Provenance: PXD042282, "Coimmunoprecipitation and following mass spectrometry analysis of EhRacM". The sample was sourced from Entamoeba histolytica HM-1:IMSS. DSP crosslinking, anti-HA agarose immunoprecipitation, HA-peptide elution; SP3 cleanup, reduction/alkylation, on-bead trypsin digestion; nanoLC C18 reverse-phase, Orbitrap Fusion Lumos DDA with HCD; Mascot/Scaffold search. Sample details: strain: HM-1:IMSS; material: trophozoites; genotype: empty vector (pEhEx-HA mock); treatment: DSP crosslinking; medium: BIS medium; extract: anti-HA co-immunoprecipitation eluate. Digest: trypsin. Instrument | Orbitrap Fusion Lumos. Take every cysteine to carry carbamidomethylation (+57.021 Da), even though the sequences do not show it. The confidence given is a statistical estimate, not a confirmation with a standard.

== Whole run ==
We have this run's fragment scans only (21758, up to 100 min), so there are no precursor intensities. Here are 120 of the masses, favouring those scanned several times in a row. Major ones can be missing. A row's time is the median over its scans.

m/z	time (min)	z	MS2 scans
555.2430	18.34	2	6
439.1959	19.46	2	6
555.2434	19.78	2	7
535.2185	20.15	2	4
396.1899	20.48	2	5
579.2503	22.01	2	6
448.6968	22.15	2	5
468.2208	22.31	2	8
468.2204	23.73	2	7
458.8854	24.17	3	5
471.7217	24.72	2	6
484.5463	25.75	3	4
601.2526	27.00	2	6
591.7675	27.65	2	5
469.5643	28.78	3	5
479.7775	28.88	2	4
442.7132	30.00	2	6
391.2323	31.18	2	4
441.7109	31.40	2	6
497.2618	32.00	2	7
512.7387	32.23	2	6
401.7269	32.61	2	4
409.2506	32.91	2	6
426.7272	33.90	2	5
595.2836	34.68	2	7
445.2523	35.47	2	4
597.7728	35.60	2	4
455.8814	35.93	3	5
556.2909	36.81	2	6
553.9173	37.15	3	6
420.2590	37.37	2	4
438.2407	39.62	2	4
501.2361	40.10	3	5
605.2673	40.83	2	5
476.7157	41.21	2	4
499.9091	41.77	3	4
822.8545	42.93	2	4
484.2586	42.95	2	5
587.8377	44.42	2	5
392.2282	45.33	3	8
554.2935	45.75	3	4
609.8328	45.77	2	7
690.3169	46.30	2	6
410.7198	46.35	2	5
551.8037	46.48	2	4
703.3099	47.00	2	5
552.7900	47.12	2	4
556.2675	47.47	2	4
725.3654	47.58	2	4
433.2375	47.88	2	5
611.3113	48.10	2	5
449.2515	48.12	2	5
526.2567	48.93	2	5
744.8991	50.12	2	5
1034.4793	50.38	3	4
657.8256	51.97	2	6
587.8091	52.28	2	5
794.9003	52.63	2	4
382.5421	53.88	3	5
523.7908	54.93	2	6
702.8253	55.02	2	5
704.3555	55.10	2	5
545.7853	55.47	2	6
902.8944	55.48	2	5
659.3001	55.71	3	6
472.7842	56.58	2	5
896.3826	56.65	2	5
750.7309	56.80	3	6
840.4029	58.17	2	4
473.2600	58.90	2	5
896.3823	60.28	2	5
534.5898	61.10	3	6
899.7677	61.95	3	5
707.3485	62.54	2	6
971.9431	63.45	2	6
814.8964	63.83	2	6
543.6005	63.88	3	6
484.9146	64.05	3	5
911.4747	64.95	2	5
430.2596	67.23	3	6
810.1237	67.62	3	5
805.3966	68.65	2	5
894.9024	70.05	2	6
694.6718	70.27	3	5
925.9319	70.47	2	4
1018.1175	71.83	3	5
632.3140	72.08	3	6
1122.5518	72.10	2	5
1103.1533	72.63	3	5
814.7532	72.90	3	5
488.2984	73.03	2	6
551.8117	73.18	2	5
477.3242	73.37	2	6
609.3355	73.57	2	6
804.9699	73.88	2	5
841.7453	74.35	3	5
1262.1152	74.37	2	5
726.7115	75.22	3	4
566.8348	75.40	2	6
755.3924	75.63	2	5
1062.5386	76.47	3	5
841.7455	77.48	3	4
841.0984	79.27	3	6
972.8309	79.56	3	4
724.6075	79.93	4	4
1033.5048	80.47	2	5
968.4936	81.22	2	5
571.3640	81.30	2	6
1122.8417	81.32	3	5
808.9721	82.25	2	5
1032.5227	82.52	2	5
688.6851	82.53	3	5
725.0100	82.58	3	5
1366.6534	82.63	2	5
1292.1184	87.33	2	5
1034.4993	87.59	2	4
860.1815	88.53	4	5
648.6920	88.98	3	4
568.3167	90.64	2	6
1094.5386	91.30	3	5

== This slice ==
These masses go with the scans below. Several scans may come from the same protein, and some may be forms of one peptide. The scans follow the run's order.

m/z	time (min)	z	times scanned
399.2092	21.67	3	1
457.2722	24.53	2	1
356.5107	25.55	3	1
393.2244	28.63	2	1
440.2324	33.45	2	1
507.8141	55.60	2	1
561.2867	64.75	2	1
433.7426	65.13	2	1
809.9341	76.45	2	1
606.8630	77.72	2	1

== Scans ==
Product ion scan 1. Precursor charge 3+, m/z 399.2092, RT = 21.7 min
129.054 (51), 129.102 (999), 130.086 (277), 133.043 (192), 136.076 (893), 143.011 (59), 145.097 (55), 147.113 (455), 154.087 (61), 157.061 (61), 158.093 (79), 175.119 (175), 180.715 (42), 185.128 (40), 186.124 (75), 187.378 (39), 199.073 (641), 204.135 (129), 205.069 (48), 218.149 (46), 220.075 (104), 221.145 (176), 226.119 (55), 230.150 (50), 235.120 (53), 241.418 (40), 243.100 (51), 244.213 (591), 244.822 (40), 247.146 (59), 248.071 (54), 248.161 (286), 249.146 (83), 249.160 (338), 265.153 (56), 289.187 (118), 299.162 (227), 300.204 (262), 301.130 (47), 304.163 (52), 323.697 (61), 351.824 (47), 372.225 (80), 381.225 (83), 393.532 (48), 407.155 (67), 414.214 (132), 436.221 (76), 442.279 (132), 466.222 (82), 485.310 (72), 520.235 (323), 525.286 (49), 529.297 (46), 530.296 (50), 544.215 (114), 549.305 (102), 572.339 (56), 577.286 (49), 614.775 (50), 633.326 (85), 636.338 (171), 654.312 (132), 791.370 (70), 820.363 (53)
Fragment annotation: 147.113 = y1 +K, 248.161 = y2 +T, 654.312 = y5 +YQD, 791.370 = y6 +H, 129.102 = y1-18, 130.086 = y1-17, 230.150 = y2-18, 525.286 = b4-17, 466.222 = b7-17^2, 393.532 = prec-17^3, 407.155 = YQD internal, 414.214 = YIH internal, 544.215 = HYQD internal, 136.076 = immonium Y
Leading candidate: KYIHYQDTK
Estimated confidence: 75%
Could also be: none

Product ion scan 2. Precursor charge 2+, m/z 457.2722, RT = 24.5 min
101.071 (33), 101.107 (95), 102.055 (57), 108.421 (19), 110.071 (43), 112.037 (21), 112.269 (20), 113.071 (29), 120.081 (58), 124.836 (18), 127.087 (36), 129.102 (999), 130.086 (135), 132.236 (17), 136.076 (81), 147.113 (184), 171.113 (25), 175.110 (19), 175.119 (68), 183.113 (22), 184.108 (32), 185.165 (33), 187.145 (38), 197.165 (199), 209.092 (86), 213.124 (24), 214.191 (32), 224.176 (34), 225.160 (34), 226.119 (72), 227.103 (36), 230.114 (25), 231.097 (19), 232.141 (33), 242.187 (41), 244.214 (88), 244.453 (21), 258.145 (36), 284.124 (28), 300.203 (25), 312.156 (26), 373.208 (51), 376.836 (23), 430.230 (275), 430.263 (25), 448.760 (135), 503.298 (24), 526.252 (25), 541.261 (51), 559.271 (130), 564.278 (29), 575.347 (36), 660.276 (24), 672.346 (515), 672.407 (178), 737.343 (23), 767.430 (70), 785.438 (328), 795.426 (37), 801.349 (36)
Fragment annotation: 147.113 = y1 +K, 373.208 = y3 +PE, 430.230 = y4 +G, 559.271 = y5 +E, 785.438 = y7 +IL, 242.187 = b2 +KI, 767.430 = b7, 129.102 = y1-18, 130.086 = y1-17, 258.145 = y2-18, 541.261 = y5-18, 224.176 = b2-18, 225.160 = b2-17, 101.107 = a1, 214.191 = a2, 448.760 = prec-17^2, 209.092 = PE-18 internal, 227.103 = PE internal, 284.124 = EGP internal, 102.055 = immonium E
Leading candidate: KILEGPEK
Estimated confidence: 99%
Could also be: none

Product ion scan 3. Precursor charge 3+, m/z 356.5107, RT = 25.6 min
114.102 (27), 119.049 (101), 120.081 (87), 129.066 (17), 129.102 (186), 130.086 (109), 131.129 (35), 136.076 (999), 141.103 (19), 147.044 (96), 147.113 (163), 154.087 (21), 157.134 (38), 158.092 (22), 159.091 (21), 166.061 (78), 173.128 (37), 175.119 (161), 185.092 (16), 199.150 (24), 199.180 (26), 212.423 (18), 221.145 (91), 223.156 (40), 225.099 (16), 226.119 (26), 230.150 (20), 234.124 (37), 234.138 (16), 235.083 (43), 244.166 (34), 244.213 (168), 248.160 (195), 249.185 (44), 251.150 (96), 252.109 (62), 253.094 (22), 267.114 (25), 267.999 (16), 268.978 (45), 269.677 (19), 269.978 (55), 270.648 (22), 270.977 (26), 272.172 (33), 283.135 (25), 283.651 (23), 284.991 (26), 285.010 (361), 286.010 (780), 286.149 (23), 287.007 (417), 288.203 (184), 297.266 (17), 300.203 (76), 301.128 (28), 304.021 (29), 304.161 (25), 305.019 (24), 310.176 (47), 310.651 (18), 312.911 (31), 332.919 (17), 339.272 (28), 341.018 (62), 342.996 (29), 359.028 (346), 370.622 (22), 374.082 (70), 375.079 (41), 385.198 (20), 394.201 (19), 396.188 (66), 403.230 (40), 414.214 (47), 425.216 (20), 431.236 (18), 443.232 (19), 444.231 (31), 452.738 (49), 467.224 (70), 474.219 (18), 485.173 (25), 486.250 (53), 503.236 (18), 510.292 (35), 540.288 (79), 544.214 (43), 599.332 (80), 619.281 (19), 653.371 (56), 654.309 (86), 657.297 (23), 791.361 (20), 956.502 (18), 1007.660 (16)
Fragment annotation: 147.113 = y1 +K, 248.160 = y2 +T, 654.309 = y5 +YQD, 791.361 = y6 +H, 396.188 = y6^2, 414.214 = b3 +YIH, 129.102 = y1-18, 130.086 = y1-17, 230.150 = y2-18, 474.219 = y4-17, 544.214 = HYQD internal, 136.076 = immonium Y
Leading candidate: YIHYQDTK
Estimated confidence: 99%
Could also be: none

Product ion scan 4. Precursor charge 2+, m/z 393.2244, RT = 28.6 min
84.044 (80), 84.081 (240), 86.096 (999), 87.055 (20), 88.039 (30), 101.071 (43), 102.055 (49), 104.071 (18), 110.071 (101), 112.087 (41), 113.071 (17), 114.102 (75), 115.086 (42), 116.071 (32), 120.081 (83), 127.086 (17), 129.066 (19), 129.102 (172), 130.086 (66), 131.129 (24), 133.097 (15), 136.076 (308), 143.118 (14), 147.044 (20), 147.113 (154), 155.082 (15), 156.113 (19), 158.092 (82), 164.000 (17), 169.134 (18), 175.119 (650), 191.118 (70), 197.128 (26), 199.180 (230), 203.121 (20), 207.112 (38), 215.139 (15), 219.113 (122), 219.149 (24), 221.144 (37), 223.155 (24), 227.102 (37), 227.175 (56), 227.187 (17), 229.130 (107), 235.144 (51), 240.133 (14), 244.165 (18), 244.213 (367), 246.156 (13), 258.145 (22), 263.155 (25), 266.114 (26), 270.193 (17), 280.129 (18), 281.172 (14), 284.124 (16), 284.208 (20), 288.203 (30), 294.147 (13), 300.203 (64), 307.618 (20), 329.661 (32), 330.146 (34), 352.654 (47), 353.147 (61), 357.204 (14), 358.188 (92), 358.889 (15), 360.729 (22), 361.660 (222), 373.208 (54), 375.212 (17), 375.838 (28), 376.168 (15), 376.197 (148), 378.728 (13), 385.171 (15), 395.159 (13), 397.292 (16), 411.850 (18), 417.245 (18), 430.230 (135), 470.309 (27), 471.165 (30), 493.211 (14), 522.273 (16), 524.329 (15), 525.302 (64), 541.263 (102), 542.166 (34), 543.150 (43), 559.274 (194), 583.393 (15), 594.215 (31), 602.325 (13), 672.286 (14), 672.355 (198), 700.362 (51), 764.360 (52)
Relative to scan 2, the neutral mass is about 128.10 Da lighter. Shared peaks include that scan's y1, y3, y4 and y5.
Fragment annotation: 147.113 = y1 +K, 373.208 = y3 +PE, 430.230 = y4 +G, 559.274 = y5 +E, 672.355 = y6 +L, 227.175 = b2 +IL, 129.102 = y1-18, 130.086 = y1-17, 258.145 = y2-18, 541.263 = y5-18, 199.180 = a2, 266.114 = EGP-18 internal, 284.124 = EGP internal, 84.044 = immonium E-18, 84.081 = immonium K-17, 86.096 = immonium L/I, 102.055 = immonium E
Leading candidate: ILEGPEK
Estimated confidence: 98%
Could also be: none

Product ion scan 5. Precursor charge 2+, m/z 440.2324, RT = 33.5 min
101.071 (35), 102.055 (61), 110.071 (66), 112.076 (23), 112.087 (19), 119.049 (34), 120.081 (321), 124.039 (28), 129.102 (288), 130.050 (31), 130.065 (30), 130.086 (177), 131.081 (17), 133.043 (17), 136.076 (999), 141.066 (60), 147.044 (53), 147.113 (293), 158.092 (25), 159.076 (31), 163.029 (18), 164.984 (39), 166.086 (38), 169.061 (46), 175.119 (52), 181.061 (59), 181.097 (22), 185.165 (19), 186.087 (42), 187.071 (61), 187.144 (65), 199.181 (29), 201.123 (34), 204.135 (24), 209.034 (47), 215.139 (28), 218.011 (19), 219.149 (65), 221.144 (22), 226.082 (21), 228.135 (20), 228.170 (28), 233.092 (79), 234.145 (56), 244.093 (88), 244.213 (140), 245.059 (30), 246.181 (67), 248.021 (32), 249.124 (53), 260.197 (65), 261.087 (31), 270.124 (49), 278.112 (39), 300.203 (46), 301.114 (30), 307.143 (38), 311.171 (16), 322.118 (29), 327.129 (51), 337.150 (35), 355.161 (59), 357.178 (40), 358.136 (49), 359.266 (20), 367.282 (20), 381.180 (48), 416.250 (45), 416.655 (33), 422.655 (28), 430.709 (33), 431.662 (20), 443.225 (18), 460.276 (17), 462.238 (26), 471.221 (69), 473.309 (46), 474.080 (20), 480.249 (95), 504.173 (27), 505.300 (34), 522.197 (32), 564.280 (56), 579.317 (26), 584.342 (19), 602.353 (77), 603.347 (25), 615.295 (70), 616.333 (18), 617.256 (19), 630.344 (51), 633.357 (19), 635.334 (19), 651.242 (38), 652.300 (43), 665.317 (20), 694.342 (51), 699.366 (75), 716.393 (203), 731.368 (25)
Fragment annotation: 147.113 = y1 +K, 246.181 = y2 +V, 359.266 = y3 +L, 473.309 = y4 +N, 602.353 = y5 +E, 716.393 = y6 +N, 278.112 = b2 +YN, 129.102 = y1-18, 130.086 = y1-17, 228.170 = y2-18, 584.342 = y5-18, 699.366 = y6-17, 261.087 = b2-17, 504.173 = b4-17, 617.256 = b5-17, 357.178 = ENL internal, 358.136 = NEN internal, 471.221 = NENL internal, 102.055 = immonium E, 136.076 = immonium Y
Leading candidate: YNENLVK
Estimated confidence: 95%
Could also be: none

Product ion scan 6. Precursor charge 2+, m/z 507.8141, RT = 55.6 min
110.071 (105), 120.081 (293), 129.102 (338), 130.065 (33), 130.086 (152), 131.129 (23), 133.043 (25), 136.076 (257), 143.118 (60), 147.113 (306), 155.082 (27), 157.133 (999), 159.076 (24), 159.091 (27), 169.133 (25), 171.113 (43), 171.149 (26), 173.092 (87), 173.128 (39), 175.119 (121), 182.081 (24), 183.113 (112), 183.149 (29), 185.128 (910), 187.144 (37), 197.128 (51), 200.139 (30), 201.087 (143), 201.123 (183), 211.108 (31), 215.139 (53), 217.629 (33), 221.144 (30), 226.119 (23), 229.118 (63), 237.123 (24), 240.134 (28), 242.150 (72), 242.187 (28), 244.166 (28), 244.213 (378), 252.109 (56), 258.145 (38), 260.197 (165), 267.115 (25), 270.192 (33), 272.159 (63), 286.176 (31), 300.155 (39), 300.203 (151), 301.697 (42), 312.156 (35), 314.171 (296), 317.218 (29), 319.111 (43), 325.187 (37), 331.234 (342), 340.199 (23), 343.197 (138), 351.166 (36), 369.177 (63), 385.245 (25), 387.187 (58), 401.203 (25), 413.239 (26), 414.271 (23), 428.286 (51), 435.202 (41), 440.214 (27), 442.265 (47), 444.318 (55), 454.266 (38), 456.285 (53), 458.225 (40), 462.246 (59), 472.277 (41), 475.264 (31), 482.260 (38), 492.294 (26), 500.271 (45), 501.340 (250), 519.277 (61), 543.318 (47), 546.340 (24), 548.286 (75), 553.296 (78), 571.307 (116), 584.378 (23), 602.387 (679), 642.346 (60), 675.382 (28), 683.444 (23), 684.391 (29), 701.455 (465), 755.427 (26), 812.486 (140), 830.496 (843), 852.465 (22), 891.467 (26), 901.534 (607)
Fragment annotation: 147.113 = y1 +K, 260.197 = y2 +L, 331.234 = y3 +A, 444.318 = y4 +I, 501.340 = y5 +G, 602.387 = y6 +T, 301.697 = y6^2, 701.455 = y7 +V, 830.496 = y8 +E, 901.534 = y9 +A, 185.128 = b2 +LA, 314.171 = b3 +E, 413.239 = b4 +V, 571.307 = b6 +TG, 684.391 = b7 +I, 755.427 = b8 +A, 129.102 = y1-18, 130.086 = y1-17, 242.187 = y2-18, 584.378 = y6-18, 683.444 = y7-18, 812.486 = y8-18, 442.265 = y9-18^2, 553.296 = b6-18, 157.133 = a2, 286.176 = a3, 385.245 = a4, 143.118 = GI-28 internal, 159.076 = TG internal, 171.113 = GI internal, 173.092 = AE-28 internal, 173.128 = VT-28 internal, 183.113 = VT-18 internal, 201.087 = AE internal, 201.123 = VT internal, 211.108 = EV-18 internal, 229.118 = EV internal, 240.134 = VTG-18 internal, 242.150 = GIA internal, 258.145 = VTG internal, 272.159 = TGI internal, 300.155 = AEV internal, 343.197 = TGIA internal, 387.187 = EVTG internal, 401.203 = AEVT internal
Leading candidate: LAEVTGIALK
Estimated confidence: 99%
Could also be: none

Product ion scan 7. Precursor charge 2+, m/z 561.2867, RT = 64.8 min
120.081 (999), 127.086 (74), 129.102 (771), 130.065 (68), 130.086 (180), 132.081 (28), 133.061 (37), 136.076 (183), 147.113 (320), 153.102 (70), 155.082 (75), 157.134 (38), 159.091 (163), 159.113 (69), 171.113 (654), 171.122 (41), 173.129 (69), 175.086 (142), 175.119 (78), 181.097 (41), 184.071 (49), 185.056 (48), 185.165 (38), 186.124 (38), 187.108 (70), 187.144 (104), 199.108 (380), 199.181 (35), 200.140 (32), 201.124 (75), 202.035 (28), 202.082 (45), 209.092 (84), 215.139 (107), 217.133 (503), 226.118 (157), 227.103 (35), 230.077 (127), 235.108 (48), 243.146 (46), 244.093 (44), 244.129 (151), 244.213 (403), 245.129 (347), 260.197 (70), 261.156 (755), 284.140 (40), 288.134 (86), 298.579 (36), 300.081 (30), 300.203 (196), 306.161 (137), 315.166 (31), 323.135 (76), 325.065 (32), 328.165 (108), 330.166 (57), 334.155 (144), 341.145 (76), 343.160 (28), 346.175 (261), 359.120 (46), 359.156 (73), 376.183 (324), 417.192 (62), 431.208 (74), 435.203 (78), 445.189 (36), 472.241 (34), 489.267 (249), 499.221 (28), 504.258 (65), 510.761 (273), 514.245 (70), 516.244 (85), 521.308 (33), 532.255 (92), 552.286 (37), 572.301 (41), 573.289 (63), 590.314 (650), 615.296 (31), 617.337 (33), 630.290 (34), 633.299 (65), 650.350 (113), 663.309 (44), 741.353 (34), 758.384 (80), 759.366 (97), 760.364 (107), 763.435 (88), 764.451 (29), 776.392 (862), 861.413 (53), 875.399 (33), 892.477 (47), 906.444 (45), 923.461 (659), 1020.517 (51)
Fragment annotation: 147.113 = y1 +K, 261.156 = y2 +N, 376.183 = y3 +D, 489.267 = y4 +L, 590.314 = y5 +T, 776.392 = y6 +W, 923.461 = y7 +F, 1020.517 = y8 +P, 510.761 = y8^2, 199.108 = b2 +TP, 346.175 = b3 +F, 532.255 = b4 +W, 633.299 = b5 +T, 861.413 = b7 +LD, 129.102 = y1-18, 130.086 = y1-17, 243.146 = y2-18, 244.129 = y2-17, 359.156 = y3-17, 472.241 = y4-17, 572.301 = y5-18, 573.289 = y5-17, 758.384 = y6-18, 759.366 = y6-17, 906.444 = y7-17, 181.097 = b2-18, 328.165 = b3-18, 514.245 = b4-18, 615.296 = b5-18, 171.113 = a2, 504.258 = a4, 187.144 = TL-28 internal, 202.082 = DN-28 internal, 215.139 = TL internal, 217.133 = PF-28 internal, 230.077 = DN internal, 245.129 = PF internal, 288.134 = WT internal, 306.161 = FW-28 internal, 330.166 = TLD internal, 334.155 = FW internal, 343.160 = LDN internal, 417.192 = FWT-18 internal, 431.208 = PFW internal, 435.203 = FWT internal, 516.244 = WTLD internal, 760.364 = PFWTLD internal, 120.081 = immonium F, 159.091 = immonium W
Leading candidate: TPFWTLDNK
Estimated confidence: 99%
Could also be: none

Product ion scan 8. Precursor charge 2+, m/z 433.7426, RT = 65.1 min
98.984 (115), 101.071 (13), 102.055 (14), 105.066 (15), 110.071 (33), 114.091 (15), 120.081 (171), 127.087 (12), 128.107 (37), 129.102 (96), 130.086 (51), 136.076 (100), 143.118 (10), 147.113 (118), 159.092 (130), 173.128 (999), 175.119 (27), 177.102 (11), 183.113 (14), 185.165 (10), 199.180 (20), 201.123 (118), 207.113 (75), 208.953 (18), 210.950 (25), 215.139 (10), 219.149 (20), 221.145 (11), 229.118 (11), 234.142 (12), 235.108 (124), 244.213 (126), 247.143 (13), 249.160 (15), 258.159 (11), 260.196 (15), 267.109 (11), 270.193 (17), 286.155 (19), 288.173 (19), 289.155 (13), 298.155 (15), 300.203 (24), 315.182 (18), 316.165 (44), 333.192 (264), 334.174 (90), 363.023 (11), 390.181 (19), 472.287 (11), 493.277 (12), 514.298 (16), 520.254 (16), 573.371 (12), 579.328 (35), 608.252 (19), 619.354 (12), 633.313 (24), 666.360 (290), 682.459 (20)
Fragment annotation: 147.113 = y1 +K, 333.192 = y2 +W, 579.328 = y4 +FV, 666.360 = y5 +S, 201.123 = b2 +SI, 129.102 = y1-18, 130.086 = y1-17, 315.182 = y2-18, 316.165 = y2-17, 183.113 = b2-18, 173.128 = a2, 207.113 = SF-28 internal, 219.149 = FV-28 internal, 235.108 = SF internal, 247.143 = FV internal, 258.159 = VW-28 internal, 286.155 = VW internal, 334.174 = SFV internal, 520.254 = SFVW internal, 120.081 = immonium F, 159.092 = immonium W
Leading candidate: SISFVWK
Estimated confidence: 40%
Could also be: none

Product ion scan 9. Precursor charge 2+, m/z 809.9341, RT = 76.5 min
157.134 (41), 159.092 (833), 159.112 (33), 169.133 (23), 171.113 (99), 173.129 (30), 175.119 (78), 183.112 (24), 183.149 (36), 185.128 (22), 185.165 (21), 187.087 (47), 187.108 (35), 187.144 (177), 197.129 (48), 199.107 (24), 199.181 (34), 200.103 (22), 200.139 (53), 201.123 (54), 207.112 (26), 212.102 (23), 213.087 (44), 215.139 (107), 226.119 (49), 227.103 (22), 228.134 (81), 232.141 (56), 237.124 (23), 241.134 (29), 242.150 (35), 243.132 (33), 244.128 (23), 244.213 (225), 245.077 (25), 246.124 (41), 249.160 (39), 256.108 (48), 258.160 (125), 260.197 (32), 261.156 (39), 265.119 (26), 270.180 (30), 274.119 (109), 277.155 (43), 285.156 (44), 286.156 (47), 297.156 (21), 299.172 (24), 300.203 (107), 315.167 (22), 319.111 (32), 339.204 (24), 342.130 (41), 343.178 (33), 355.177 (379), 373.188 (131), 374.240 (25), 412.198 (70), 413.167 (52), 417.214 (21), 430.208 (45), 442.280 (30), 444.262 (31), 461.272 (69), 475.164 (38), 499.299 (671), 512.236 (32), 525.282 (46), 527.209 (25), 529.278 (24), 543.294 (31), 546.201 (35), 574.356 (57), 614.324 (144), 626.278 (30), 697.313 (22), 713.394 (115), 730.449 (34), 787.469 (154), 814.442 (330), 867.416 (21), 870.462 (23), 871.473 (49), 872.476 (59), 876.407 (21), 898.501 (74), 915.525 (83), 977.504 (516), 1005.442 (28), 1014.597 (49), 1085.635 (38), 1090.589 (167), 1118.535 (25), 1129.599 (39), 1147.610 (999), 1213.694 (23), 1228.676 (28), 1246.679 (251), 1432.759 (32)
Fragment annotation: 175.119 = y1 +R, 232.141 = y2 +G, 442.280 = y4 +PI, 499.299 = y5 +G, 614.324 = y6 +D, 713.394 = y7 +V, 814.442 = y8 +T, 977.504 = y9 +Y, 1090.589 = y10 +L, 1147.610 = y11 +G, 1246.679 = y12 +V, 1432.759 = y13 +W, 187.108 = b2 +VS, 373.188 = b3 +W, 529.278 = b5 +VG, 1129.599 = y11-18, 1228.676 = y12-18, 355.177 = b3-18, 159.112 = a2, 171.113 = GL internal, 173.129 = TV-28 internal, 183.112 = TV-18 internal, 201.123 = TV internal, 237.124 = YT-28 internal, 246.124 = SW-28 internal, 249.160 = LY-28 internal, 256.108 = SW-18 internal, 258.160 = WV-28 internal, 265.119 = YT internal, 270.180 = VGL internal, 274.119 = SW internal, 277.155 = LY internal, 286.156 = WV internal, 343.178 = WVG internal, 430.208 = SWVG internal, 159.092 = immonium W
Leading candidate: VSWVGLYTVDGPIGR
Estimated confidence: 99%
Could also be: none

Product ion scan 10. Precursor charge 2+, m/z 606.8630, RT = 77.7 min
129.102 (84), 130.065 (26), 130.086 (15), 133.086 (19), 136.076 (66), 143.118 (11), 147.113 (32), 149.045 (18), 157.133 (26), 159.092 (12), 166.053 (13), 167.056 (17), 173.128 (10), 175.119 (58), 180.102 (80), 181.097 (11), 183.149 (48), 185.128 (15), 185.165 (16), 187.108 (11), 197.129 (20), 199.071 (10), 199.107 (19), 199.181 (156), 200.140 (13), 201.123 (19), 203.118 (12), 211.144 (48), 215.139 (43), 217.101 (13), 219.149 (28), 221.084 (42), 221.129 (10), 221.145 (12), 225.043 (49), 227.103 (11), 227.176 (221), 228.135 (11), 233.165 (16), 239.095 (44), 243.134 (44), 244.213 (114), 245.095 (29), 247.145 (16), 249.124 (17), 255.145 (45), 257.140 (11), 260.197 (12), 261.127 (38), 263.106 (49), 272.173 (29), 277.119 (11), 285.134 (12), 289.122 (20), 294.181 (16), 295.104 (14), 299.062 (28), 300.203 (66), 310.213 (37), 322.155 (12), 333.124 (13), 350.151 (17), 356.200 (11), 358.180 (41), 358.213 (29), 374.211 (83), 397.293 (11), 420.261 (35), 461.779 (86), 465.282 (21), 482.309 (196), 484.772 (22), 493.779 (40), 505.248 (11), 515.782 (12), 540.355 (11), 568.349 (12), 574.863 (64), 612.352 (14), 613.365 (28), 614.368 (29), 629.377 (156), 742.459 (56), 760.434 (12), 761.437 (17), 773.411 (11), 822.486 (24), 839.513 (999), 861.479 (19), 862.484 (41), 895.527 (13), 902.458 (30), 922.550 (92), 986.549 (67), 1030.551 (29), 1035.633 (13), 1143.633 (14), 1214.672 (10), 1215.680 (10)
Fragment annotation: 175.119 = y1 +R, 272.173 = y2 +P, 482.309 = y4 +PL, 629.377 = y5 +F, 742.459 = y6 +L, 839.513 = y7 +P, 420.261 = y7^2, 986.549 = y8 +M(ox), 493.779 = y8^2, 227.176 = b2 +IL, 374.211 = b3 +M(ox), 255.145 = y2-17, 465.282 = y4-17, 612.352 = y5-17, 822.486 = y7-17, 922.550 = y8-64, 461.779 = y8-64^2, 1035.633 = y9-64, 310.213 = b3-64, 356.200 = b3-18, 199.181 = a2, 574.863 = prec-64^2, 183.149 = PL-28 internal, 211.144 = PL internal, 217.101 = M(ox)P-28 internal, 245.095 = M(ox)P internal, 261.127 = LM(ox) internal, 358.180 = LM(ox)P internal, 358.213 = PLF internal, 505.248 = M(ox)PLF internal, 568.349 = PLFPL internal
Leading candidate: ILM(ox)PLFPLPR
Estimated confidence: 99%
Could also be: none

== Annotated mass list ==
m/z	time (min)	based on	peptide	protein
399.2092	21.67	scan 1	KYIHYQDTK (uncertain)	CUE domain-containing protein (C4M0F6), if the peptide is right
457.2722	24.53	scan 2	KILEGPEK	dihydropyrimidine dehydrogenase (NADP(+)) (C4LX69)
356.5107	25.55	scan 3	YIHYQDTK	CUE domain-containing protein (C4M0F6)
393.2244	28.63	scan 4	ILEGPEK	dihydropyrimidine dehydrogenase (NADP(+)) (C4LX69)
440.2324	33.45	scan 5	YNENLVK	CUE domain-containing protein (C4M0F6)
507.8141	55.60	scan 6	LAEVTGIALK	dihydropyrimidine dehydrogenase (NADP(+)) (C4LX69)
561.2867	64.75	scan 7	TPFWTLDNK	dihydropyrimidine dehydrogenase (NADP(+)) (C4LX69)
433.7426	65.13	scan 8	SISFVWK (only a guess)	CUE domain-containing protein (C4M0F6), if the peptide is right
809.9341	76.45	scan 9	VSWVGLYTVDGPIGR	CUE domain-containing protein (C4M0F6)
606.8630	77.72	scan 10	ILM(ox)PLFPLPR	CUE domain-containing protein (C4M0F6)

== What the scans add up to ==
- Scans 2, 4, 6 and 7: 4 peptides of dihydropyrimidine dehydrogenase (NADP(+)) (EHI_012980, C4LX69). These scans cover residues 782-790, 798-807 and 813-820 of its 901 residues.
- Scans 3, 5, 9 and 10: 4 peptides of CUE domain-containing protein (EHI_006830, C4M0F6). These scans cover residues 114-123, 215-221, 289-303 and 305-312 of its 362 residues. Scans 1 and 8 may belong here too.